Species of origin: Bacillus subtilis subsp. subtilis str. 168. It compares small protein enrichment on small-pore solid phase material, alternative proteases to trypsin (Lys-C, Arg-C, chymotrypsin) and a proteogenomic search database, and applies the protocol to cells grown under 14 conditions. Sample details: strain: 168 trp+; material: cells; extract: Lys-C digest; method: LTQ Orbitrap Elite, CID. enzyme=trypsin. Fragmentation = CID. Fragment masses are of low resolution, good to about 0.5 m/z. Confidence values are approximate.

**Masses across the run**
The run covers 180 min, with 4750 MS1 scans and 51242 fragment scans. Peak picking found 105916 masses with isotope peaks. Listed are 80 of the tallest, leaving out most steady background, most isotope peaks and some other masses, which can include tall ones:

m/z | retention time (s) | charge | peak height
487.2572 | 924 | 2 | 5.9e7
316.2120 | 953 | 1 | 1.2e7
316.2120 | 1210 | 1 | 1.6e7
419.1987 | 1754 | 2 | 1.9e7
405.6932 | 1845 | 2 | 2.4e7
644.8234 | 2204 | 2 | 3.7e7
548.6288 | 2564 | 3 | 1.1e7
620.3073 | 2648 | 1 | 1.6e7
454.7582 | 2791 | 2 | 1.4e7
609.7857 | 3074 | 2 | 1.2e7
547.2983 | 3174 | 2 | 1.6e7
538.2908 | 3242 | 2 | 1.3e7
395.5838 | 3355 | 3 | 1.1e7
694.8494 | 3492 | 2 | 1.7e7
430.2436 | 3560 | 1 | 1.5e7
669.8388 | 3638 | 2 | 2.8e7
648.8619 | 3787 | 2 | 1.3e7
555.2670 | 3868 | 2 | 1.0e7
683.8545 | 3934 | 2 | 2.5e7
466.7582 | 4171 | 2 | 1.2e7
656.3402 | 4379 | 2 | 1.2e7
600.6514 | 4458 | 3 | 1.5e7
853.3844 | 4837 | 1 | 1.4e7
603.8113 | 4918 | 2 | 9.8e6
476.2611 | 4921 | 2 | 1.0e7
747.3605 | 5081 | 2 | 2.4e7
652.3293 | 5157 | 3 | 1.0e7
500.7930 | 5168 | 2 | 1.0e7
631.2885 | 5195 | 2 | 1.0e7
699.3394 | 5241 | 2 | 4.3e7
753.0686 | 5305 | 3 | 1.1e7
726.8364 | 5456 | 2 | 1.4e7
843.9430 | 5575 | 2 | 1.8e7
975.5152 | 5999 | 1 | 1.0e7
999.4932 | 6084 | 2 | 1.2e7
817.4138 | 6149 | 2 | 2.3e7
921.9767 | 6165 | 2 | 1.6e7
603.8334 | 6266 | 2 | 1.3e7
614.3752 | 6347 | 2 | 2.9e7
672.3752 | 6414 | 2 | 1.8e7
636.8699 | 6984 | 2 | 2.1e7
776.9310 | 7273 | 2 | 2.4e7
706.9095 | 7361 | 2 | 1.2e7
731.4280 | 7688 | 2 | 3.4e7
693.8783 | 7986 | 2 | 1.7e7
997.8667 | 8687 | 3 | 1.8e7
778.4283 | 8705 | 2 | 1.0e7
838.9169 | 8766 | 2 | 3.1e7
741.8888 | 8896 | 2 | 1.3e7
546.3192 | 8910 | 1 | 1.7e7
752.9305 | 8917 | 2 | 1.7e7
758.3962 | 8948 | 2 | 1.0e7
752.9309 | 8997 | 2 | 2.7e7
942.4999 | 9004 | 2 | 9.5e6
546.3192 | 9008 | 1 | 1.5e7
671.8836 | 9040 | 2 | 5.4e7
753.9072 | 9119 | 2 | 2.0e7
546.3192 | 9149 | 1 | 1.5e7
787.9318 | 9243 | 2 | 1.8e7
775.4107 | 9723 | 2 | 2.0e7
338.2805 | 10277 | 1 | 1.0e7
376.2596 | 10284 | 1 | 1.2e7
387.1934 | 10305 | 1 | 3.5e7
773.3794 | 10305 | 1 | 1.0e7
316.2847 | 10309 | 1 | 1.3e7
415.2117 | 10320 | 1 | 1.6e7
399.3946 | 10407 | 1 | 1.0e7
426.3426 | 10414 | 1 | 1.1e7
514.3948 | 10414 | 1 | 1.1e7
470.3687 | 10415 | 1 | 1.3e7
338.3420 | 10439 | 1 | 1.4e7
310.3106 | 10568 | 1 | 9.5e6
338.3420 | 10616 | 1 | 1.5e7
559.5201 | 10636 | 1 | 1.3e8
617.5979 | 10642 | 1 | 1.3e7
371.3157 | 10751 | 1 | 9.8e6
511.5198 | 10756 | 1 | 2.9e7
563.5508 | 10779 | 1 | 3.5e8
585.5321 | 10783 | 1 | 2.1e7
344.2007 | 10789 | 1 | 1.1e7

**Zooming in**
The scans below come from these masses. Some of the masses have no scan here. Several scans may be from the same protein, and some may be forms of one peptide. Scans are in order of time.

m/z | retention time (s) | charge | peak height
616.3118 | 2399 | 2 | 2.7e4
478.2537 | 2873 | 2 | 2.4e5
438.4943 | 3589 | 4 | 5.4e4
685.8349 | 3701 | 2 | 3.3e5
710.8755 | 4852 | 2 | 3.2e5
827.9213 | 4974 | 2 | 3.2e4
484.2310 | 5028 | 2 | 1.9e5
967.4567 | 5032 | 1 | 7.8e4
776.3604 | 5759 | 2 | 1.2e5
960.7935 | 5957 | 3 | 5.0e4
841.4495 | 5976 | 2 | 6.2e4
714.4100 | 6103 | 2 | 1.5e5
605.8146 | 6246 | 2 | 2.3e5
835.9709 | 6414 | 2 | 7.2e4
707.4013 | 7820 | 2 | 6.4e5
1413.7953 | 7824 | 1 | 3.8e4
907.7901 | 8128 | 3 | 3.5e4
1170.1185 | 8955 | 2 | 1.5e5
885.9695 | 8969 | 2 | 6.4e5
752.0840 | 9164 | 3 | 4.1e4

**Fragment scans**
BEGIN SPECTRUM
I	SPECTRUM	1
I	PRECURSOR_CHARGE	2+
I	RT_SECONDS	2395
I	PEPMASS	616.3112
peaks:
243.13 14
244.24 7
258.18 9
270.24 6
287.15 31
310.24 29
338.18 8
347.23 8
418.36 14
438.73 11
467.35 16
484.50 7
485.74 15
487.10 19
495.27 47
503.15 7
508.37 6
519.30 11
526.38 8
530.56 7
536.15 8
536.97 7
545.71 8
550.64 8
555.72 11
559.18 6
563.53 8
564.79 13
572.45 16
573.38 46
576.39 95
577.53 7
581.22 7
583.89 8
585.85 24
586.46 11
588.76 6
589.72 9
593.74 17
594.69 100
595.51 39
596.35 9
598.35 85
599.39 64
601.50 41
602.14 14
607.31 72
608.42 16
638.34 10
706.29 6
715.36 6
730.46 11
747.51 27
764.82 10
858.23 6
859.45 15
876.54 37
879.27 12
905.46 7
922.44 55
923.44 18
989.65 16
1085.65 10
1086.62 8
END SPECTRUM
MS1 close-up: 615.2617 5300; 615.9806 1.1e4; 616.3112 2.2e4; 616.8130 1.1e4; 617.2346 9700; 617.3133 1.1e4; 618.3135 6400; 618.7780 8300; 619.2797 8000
Matches:
1. ELIEK[Carbamyl]GGDAEK 90%
What each peak is: b2 243.13; y2-H2O 258.18; y3 347.23; b4-H2O 467.35; y9^2 495.27; y5 519.30; y6 576.39; y6 M+1 577.53; p-H2O^2 607.31; y7-NH3 730.46; y7 747.51; y8 876.54; y9 989.65; b10 1085.65; b10 M+1 1086.62

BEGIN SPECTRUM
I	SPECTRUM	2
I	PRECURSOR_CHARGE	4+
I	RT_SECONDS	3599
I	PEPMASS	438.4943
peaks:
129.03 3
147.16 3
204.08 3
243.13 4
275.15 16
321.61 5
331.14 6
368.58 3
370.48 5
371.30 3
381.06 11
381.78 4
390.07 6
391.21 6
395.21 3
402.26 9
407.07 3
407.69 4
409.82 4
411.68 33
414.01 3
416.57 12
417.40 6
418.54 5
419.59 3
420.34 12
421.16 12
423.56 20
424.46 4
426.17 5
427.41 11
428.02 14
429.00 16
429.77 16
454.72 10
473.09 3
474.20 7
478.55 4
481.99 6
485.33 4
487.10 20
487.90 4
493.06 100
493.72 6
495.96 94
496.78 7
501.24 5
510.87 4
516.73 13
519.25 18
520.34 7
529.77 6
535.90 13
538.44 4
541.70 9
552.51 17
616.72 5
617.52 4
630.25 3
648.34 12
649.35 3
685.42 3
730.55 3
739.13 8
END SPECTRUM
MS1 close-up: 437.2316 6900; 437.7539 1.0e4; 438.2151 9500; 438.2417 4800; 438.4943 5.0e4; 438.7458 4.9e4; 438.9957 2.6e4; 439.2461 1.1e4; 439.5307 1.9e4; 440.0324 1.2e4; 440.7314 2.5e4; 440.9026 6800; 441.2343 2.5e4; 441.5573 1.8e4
Matches:
1. [Carbamyl]-RIGITRLHLEEDAGK 75%
What each peak is: y1 147.16; y2 204.08; y3 275.15; y7^2 381.06; b10^3 411.68; b7^2 427.41; b11^3 454.72; b12^3 493.06; b8^2 495.96; y5-H2O 501.24; b13^3 516.73; y5 519.25; y5 M+1 520.34; b14^3 535.90; b9^2 552.51; y6-H2O 630.25; y6 648.34; y6 M+1 649.35; b12^2 739.13

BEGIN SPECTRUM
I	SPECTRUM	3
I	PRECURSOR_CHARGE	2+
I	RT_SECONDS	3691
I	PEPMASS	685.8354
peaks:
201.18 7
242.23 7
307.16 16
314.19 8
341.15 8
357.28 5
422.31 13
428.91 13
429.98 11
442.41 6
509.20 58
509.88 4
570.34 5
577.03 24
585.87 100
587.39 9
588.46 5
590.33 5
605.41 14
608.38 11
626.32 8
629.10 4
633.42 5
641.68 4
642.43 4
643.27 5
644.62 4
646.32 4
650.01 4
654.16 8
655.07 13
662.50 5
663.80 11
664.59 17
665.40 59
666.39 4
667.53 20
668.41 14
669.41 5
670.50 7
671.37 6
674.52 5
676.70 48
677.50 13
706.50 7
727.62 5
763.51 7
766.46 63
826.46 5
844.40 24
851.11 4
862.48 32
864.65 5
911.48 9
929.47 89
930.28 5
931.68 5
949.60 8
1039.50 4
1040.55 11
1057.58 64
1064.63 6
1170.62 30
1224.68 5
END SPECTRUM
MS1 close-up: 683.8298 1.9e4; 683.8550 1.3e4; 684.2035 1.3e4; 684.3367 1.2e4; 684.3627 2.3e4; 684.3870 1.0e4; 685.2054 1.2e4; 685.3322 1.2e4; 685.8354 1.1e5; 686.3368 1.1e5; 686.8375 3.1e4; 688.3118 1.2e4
Matches:
1. SIIQYTGVSDC[Carbamidomethyl]K 99%
What each peak is: b2 201.18; y2 307.16; b3 314.19; y3 422.31; b4 442.41; y4 509.20; y10-H2O^2 577.03; y10^2 585.87; b5-H2O 587.39; y5-H2O 590.33; b5 605.41; y5 608.38; y11^2 642.43; y6 665.40; y6 M+1 666.39; p-H2O^2 676.70; b6 706.50; b7 763.51; y7 766.46; b8-H2O 844.40; b8 862.48; y8-H2O 911.48; y8 929.47; y8 M+1 930.28; b9-H2O 931.68; b9 949.60; y9-H2O 1039.50; y9-NH3 1040.55; y9 1057.58; b10 1064.63; y10 1170.62; b11 1224.68

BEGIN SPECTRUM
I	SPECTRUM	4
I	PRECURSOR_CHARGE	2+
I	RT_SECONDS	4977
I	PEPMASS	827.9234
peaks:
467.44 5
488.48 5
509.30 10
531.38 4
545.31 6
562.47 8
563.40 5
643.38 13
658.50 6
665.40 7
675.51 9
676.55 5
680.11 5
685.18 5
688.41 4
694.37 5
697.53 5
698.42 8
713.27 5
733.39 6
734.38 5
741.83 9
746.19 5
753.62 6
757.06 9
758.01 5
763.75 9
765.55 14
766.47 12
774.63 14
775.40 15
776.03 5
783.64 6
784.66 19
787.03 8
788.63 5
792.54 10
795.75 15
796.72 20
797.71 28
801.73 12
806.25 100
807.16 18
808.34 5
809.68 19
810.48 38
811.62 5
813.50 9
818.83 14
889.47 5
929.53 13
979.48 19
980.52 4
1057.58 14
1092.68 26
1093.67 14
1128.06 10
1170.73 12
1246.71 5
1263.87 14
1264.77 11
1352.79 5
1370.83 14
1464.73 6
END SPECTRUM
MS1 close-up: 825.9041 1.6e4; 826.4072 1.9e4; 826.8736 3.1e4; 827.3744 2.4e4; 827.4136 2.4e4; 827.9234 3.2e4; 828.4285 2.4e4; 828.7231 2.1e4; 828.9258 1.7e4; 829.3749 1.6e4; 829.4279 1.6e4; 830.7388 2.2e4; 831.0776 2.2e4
Matches:
1. [Carbamyl]-LKSIIQYTGVSDC[Carbamidomethyl]K 35%
What each peak is: b4-H2O 467.44; y4 509.30; y6 665.40; y7 766.47; b7 889.47; y8 929.53; y9 1057.58; y10 1170.73; y12-H2O 1352.79; y12 1370.83

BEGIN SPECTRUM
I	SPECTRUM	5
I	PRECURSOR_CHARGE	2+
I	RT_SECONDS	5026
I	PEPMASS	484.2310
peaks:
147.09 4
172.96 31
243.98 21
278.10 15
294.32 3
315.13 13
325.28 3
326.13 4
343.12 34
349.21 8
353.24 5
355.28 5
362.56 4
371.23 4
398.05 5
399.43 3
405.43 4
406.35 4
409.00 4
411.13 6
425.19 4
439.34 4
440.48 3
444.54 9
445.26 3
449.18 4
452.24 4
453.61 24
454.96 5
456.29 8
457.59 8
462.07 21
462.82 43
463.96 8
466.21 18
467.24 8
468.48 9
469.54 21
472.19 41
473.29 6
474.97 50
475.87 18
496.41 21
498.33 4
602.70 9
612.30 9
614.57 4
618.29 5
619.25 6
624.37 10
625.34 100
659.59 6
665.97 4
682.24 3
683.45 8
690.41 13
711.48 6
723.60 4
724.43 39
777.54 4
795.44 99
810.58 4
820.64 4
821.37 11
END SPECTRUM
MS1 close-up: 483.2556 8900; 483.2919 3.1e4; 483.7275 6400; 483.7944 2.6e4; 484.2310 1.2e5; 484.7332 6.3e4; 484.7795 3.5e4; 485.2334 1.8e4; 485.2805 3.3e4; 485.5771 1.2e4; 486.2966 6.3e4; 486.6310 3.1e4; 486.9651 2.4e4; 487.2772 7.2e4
Matches:
1. [Carbamyl]-EAVEFAMK 90%
What each peak is: y1 147.09; b1 172.96; b2 243.98; y2 278.10; a3 315.13; b3-H2O 325.28; b3 343.12; y3 349.21; b4 472.19; b4 M+1 473.29; p-H2O^2 474.97; y4 496.41; b5 619.25; y5 625.34; b6 690.41; y6 724.43; y7-H2O 777.54; y7 795.44; b7 821.37

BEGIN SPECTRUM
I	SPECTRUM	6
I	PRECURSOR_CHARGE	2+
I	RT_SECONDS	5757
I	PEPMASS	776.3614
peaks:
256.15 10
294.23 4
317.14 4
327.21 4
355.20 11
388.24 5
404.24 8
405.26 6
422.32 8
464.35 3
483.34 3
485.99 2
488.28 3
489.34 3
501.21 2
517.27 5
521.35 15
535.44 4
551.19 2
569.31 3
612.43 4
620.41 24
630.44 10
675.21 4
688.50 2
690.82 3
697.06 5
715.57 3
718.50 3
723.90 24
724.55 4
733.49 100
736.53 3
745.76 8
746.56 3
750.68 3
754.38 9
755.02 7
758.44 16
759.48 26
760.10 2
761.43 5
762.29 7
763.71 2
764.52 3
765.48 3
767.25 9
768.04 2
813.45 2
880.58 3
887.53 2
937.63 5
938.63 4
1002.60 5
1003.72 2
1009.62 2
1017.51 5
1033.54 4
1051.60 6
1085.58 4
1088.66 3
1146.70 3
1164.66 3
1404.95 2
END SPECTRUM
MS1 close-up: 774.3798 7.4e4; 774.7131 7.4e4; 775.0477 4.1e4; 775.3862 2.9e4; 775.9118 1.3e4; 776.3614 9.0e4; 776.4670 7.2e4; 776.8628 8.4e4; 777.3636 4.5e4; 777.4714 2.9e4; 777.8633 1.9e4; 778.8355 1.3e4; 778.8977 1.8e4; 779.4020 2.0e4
Matches:
1. [Carbamyl]-AAMALNC[Carbamidomethyl]EIATDTK 40%
What each peak is: b3 317.14; b4 388.24; y4 464.35; b5-H2O 483.34; b5 501.21; y5 535.44; y6-H2O 630.44; b7-NH3 758.44; y7-H2O 759.48; p-H2O^2 767.25; b8-NH3 887.53; y8 937.63; b9 1017.51; y9-H2O 1033.54; y9 1051.60; b10 1088.66; y10-H2O 1146.70; y10 1164.66

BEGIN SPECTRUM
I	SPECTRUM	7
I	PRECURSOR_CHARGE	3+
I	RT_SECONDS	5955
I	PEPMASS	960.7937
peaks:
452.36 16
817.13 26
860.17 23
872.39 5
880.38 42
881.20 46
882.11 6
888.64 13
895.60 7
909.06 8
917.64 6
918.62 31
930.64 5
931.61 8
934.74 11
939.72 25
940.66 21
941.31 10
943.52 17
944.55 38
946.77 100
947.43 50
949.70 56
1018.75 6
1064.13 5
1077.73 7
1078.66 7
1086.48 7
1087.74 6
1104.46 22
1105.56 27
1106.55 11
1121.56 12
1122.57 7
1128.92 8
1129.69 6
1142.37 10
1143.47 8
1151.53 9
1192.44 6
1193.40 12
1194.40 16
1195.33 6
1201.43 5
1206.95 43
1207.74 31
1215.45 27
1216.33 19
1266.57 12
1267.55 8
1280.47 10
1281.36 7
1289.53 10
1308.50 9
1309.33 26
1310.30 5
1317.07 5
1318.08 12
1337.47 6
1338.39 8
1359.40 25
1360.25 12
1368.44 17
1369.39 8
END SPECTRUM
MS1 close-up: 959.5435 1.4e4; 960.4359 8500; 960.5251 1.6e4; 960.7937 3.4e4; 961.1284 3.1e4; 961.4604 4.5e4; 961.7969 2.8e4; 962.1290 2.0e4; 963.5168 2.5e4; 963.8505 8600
Matches:
1. [Carbamyl]-MEEGSLRC[Carbamidomethyl]DANISLRPIGQEEFGTK 25%
What each peak is: y4 452.36; y22^3 817.13; y16^2 880.38; b15^2 888.64; y8 895.60; b9-NH3 1104.46; y10 1105.56; y10 M+1 1106.55; b9 1121.56; b9 M+1 1122.57; b10 1192.44; b11-NH3 or y23^2 1289.53; b23^2 1317.07

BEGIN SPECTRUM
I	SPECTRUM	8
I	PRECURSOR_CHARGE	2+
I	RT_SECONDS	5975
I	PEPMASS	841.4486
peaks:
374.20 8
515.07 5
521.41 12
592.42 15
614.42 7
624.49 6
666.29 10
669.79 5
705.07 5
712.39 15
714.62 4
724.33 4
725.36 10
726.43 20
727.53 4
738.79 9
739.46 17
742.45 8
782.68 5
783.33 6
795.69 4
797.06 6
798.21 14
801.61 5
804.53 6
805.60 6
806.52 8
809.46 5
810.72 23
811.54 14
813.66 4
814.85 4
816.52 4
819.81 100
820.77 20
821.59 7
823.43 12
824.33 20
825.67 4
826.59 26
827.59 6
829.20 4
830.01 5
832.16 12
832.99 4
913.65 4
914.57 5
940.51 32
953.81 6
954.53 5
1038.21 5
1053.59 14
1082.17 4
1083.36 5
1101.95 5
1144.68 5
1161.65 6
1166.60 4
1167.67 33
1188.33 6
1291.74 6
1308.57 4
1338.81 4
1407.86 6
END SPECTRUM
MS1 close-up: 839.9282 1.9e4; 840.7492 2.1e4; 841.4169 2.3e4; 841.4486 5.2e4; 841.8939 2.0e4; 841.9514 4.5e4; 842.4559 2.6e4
Matches:
1. TELK[Carbamyl]NLNSFAFVQK 90%
What each peak is: y3 374.20; y4 521.41; y5 592.42; b6-NH3 725.36; y12^2 726.43; y6 739.46; b6 742.45; y7-NH3 809.46; y7 826.59; y7 M+1 827.59; y8 940.51; y9 1053.59; b10-NH3 1144.68; b10 1161.65; y10 1167.67; b11-NH3 1291.74; b11 1308.57; y11 1338.81; b12 1407.86

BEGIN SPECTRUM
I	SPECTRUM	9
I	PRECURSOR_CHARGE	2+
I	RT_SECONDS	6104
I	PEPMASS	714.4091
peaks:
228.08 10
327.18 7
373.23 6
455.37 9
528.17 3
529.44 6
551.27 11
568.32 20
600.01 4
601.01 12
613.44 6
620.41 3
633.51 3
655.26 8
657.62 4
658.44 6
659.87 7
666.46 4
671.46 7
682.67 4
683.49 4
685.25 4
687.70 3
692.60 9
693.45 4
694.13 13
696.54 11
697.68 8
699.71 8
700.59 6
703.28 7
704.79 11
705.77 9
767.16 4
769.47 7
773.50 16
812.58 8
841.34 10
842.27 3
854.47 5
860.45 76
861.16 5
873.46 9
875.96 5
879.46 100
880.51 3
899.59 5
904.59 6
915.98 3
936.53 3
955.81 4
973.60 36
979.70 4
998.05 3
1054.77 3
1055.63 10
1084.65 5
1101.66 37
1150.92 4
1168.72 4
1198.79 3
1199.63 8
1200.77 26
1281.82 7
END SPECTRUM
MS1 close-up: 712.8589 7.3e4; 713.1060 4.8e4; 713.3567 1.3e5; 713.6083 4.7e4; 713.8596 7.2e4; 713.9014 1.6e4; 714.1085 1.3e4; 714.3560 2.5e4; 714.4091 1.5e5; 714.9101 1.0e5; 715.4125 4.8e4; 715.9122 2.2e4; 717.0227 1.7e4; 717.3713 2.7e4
Matches:
1. [Carbamidomethyl]-GLVQISDEGVLLK 85%
What each peak is: b2 228.08; b3 327.18; y3 373.23; b4 455.37; y5 529.44; b5-NH3 or y10^2 551.27; b5 568.32; y11^2 601.01; b6 655.26; y12^2 657.62; y6 658.44; y7 773.50; y8 860.45; b8 899.59; y9 973.60; b10 1055.63; y10-NH3 1084.65; y10 1101.66; b11 1168.72; y11 1200.77; b12 1281.82

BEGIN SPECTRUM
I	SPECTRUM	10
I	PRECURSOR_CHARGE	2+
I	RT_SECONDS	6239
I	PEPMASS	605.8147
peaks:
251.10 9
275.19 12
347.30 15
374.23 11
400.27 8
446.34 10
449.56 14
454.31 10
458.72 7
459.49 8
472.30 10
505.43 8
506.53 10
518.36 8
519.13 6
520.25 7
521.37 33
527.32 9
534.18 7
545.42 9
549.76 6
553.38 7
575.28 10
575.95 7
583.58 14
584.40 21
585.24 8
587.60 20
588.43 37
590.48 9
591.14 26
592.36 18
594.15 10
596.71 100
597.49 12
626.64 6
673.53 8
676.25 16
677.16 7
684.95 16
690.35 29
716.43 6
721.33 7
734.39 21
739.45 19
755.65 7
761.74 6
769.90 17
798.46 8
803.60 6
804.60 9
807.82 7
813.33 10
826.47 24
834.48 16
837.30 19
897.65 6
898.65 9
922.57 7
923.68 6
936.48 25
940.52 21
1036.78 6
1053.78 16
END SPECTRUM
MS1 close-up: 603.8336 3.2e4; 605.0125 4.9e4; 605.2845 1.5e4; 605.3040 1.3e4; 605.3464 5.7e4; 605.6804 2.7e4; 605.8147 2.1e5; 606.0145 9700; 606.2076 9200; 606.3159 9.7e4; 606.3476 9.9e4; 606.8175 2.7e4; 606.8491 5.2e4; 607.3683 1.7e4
Relative to scan 8, the neutral mass is about 471.27 Da lighter. Shared peaks include scan 8's y3, y4, y5, y6, y7 and y8. Moved by the same mass: scan 8's b10 to 690.35 (b6 here), b11 to 837.30 (b7 here), b12 to 936.48 (b8 here).
Matches:
1. [Carbamyl]-NLNSFAFVQK 90%
What each peak is: y2 275.19; y3 374.23; b4-H2O 454.31; b4 472.30; y4 521.37; y9^2 527.32; y5 592.36; p-H2O^2 596.71; b6 690.35; y6-H2O 721.33; y6 739.45; y7 826.47; b7 837.30; y8-H2O 922.57; b8 936.48; y8 940.52

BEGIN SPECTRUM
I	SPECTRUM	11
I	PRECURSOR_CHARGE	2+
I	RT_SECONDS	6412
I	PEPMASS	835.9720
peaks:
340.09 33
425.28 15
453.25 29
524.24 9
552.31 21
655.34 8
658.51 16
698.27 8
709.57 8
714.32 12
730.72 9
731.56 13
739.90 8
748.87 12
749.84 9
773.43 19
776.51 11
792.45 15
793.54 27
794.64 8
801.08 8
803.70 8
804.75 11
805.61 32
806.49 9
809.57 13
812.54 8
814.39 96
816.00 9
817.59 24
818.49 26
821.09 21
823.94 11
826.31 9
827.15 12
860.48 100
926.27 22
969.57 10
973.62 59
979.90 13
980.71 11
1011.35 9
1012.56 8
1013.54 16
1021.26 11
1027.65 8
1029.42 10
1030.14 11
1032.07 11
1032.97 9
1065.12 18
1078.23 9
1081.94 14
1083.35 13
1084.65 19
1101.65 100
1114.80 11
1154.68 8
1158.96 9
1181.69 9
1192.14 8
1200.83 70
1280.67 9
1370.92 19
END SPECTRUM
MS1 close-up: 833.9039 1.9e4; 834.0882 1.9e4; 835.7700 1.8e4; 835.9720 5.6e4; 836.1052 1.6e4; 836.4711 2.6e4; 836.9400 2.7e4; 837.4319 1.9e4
Compared with scan 9, this peptide measures about 243.13 Da heavier. Shared peaks include that scan's y6, y7, y8, y9, y10 and y11.
Matches:
1. [Carbamyl]-EKGLVQISDEGVLLK 65%
2. EK[Carbamyl]GLVQISDEGVLLK 15%
The site of the modification is ambiguous.
What each peak is (best match): b3-H2O 340.09; b4-H2O 453.25; b5-H2O 552.31; y6 658.51; y7 773.43; b7-H2O 793.54; b7-H2O M+1 794.64; p-H2O^2 827.15; y8 860.48; y9 973.62; b9 1013.54; y10-NH3 1084.65; y10 1101.65; b11-H2O 1181.69; y11 1200.83; b12-H2O 1280.67; y13 1370.92

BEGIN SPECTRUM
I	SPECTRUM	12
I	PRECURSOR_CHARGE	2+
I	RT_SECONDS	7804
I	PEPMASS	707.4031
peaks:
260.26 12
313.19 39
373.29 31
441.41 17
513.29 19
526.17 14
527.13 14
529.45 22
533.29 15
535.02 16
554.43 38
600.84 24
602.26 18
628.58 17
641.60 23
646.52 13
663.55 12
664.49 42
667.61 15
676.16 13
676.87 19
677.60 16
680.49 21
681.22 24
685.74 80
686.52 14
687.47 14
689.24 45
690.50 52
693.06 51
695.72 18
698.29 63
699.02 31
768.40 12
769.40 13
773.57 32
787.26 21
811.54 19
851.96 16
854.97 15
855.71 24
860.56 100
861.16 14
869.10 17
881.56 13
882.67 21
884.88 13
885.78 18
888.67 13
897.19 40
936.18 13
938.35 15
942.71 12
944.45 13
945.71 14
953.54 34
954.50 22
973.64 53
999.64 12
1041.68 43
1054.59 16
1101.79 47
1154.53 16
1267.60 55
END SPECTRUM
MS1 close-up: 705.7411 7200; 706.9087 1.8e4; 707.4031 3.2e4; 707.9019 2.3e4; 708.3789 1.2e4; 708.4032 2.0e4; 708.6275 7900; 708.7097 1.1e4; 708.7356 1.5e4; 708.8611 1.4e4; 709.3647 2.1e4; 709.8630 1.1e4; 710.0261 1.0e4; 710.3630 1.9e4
Relative to scan 9, the neutral mass is about 14.01 Da lighter. The peaks in common include scan 9's y3, y5, y7, y8, y9, y10 and y11^2. Shifted by that mass: scan 9's b3 to 313.19, b4 to 441.41, b5 to 554.43, b10 to 1041.68, b11 to 1154.53.
Matches:
1. [Carbamyl]-GLVQISDEGVLLK 90%
What each peak is: y2 260.26; b3 313.19; y3 373.29; b4 441.41; y5 529.45; b5 554.43; y11^2 600.84; b6 or y6-NH3 641.60; p-H2O^2 698.29; y7 773.57; y8 860.56; b9 942.71; y9 973.64; b10 1041.68; y10 1101.79; b11 1154.53; b12 1267.60

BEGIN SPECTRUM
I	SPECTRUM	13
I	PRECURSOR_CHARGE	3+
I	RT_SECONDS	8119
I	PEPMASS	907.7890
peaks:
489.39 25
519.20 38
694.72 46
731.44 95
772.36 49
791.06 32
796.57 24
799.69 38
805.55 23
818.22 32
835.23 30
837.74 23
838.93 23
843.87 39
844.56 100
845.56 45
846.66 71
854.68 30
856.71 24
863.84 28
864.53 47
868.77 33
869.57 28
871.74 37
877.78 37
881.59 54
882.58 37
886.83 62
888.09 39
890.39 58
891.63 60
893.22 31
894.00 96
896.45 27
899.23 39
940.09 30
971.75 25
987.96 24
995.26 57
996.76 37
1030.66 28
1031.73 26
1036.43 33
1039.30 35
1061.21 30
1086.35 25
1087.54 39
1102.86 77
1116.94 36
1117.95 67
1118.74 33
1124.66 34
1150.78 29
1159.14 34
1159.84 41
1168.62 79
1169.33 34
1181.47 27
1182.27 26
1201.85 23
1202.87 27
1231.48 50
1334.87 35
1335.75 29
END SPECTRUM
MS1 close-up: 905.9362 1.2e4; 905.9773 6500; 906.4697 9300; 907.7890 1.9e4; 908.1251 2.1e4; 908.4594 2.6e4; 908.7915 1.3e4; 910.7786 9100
Matches:
1. [Carbamyl]-AYQISQFDKPIGENGWIEIEVGGK 80%
What each peak is: y5 489.39; b4 519.20; y13^2 694.72; y7 731.44; y15^2 799.69; b14^2 818.22; y8 844.56; y8 M+1 845.56; b15^2 846.66; y16-H2O^2 854.68; y16^2 863.84; b7 881.59; b7 M+1 882.58; y9 1030.66; y10 1087.54; b9 1124.66; b20^2 1181.47; y11 1201.85; b21^2 1231.48; b11 1334.87; b11 M+1 1335.75

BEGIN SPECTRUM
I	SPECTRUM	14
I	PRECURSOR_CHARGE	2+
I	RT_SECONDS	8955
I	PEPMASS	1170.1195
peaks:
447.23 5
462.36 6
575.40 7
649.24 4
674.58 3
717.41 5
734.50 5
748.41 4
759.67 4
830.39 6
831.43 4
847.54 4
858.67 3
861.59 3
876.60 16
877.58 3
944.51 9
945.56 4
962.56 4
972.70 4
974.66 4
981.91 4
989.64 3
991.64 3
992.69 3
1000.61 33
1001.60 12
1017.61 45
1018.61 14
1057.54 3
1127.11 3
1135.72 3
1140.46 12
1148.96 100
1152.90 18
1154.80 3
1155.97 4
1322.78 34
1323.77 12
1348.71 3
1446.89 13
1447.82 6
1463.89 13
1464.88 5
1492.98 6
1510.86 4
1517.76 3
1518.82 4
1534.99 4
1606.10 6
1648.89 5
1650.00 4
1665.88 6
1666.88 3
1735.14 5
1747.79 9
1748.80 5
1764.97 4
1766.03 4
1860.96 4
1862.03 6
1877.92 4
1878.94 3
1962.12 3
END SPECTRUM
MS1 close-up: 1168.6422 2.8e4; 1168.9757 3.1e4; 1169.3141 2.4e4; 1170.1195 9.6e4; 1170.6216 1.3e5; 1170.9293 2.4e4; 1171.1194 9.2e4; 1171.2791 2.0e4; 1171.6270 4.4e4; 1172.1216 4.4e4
Matches:
1. [Carbamyl]-RYIEELGLPAYDAMVLTLTK 80%
What each peak is: y4 462.36; y5 575.40; y6 674.58; b5-NH3 717.41; b5 734.50; b6-NH3 830.39; b6-NH3 M+1 831.43; b6 847.54; y8-H2O 858.67; y8 876.60; y8 M+1 877.58; y9-NH3 974.66; a8 989.64; y9 991.64; b8-NH3 1000.61; b8-NH3 M+1 1001.60; b8 1017.61; b8 M+1 1018.61; y10 1154.80; y12 1322.78; y12 M+1 1323.77; b11 1348.71; b12-NH3 1446.89; b12-NH3 M+1 1447.82; b12 1463.89; b12 M+1 1464.88; y14 1492.98; b13-NH3 1517.76; b13-NH3 M+1 1518.82; y15 1606.10; b14-NH3 1648.89; b14-NH3 M+1 1650.00; b14 1665.88; b14 M+1 1666.88; y16 1735.14; b15-NH3 1747.79; b15-NH3 M+1 1748.80; b15 1764.97; b15 M+1 1766.03; b16-NH3 1860.96; b16 1877.92; b16 M+1 1878.94; b17-NH3 1962.12

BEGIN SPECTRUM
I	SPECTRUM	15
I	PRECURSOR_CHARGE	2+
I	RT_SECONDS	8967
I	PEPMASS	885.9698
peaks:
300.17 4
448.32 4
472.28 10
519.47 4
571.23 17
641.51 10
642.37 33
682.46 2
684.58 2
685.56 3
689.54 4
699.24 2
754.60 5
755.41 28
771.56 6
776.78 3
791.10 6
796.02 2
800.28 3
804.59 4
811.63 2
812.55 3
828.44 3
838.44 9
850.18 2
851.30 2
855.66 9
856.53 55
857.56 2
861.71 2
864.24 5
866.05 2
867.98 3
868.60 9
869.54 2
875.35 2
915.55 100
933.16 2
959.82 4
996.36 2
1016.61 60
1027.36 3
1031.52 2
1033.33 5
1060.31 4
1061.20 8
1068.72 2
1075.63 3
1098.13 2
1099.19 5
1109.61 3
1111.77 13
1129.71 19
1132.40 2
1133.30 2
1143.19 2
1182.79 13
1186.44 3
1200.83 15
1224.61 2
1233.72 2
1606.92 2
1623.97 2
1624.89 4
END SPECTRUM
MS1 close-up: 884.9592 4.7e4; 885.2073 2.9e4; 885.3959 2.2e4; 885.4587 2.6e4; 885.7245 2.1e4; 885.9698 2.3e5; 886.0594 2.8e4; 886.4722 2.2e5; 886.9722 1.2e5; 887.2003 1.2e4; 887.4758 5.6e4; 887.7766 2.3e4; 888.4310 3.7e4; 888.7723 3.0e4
Matches:
1. [Carbamyl]-ELADVALTPEGLAGMIK 90%
What each peak is: y4 448.32; b4 472.28; y5 519.47; b5 571.23; y13-H2O^2 641.51; b6 642.37; y7 689.54; b7 755.41; a8 828.44; b8-H2O 838.44; b8 856.53; b8 M+1 857.56; y9 915.55; y10 1016.61; y11-H2O 1111.77; y11 1129.71; y12-H2O 1182.79; y12 1200.83; b16-H2O 1606.92; b16 1624.89

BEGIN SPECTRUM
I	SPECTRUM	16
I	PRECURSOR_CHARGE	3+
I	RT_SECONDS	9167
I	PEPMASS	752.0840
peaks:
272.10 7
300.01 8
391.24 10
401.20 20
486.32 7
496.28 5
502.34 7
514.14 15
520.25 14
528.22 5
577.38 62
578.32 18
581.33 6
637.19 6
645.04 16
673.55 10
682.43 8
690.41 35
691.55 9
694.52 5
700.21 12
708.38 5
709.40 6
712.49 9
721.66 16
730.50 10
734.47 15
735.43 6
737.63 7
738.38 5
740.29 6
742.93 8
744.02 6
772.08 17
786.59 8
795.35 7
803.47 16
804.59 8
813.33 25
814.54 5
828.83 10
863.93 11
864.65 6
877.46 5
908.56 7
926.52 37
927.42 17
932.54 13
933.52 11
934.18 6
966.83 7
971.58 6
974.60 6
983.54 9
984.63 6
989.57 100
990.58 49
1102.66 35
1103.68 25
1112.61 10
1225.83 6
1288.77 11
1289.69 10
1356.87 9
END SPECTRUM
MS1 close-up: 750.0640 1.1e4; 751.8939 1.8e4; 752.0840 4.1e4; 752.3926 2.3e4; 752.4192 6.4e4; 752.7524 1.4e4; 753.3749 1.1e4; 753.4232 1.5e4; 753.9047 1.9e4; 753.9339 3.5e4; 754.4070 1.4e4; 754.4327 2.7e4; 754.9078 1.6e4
Matches:
1. ELADVALTPEGLAGMIK[Carbamyl]LIEK 85%
What each peak is: a4 401.20; y4 502.34; b10^2 520.25; b5 528.22; b6-H2O 581.33; y5 673.55; b7-H2O 694.52; b7 or y13-H2O^2 712.49; y13^2 721.66; y14^2 772.08; y6 786.59; b8-H2O 795.35; b8 813.33; y15^2 828.83; y16^2 863.93; y8 974.60; b19^2 989.57

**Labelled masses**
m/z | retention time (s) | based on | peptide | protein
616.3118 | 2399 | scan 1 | ELIEK[Carbamyl]GGDAEK | gatB
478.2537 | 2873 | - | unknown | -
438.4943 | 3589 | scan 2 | [Carbamyl]-RIGITRLHLEEDAGK (uncertain) | gatB, if the peptide is right
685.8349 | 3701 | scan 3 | SIIQYTGVSDC[Carbamidomethyl]K | gatB
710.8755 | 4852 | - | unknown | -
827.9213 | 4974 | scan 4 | [Carbamyl]-LKSIIQYTGVSDC[Carbamidomethyl]K (only a guess) | gatB, if the peptide is right
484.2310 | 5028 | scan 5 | [Carbamyl]-EAVEFAMK | gatB
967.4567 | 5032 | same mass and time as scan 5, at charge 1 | [Carbamyl]-EAVEFAMK | gatB
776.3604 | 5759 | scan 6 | [Carbamyl]-AAMALNC[Carbamidomethyl]EIATDTK (only a guess) | gatB, if the peptide is right
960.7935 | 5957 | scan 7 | [Carbamyl]-MEEGSLRC[Carbamidomethyl]DANISLRPIGQEEFGTK (only a guess) | gatB, if the peptide is right
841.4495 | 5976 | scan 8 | TELK[Carbamyl]NLNSFAFVQK | gatB
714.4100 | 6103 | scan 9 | [Carbamidomethyl]-GLVQISDEGVLLK | gatB
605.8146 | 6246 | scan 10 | [Carbamyl]-NLNSFAFVQK | gatB
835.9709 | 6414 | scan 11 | [Carbamyl]-EKGLVQISDEGVLLK (uncertain) | gatB, if the peptide is right
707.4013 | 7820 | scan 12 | [Carbamyl]-GLVQISDEGVLLK | gatB
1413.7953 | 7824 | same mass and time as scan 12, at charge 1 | [Carbamyl]-GLVQISDEGVLLK | gatB
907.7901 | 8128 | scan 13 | [Carbamyl]-AYQISQFDKPIGENGWIEIEVGGK (uncertain) | gatB, if the peptide is right
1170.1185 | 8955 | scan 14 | [Carbamyl]-RYIEELGLPAYDAMVLTLTK (uncertain) | a variant or close relative of gatB, if the peptide is right
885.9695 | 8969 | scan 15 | [Carbamyl]-ELADVALTPEGLAGMIK | gatB
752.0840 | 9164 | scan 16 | ELADVALTPEGLAGMIK[Carbamyl]LIEK | gatB

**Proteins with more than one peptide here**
- Scans 1, 3, 5, 8, 9, 10, 12, 15 and 16: 8 peptides of Aspartyl/glutamyl-tRNA(Asn/Gln) amidotransferase subunit B (gatB, O30509). These scans cover residues 54-61, 173-184, 210-223, 359-379, 393-403 and 409-421 of its 476 residues. Scans 2, 4, 6, 7, 11, 13 and 14 may belong here too.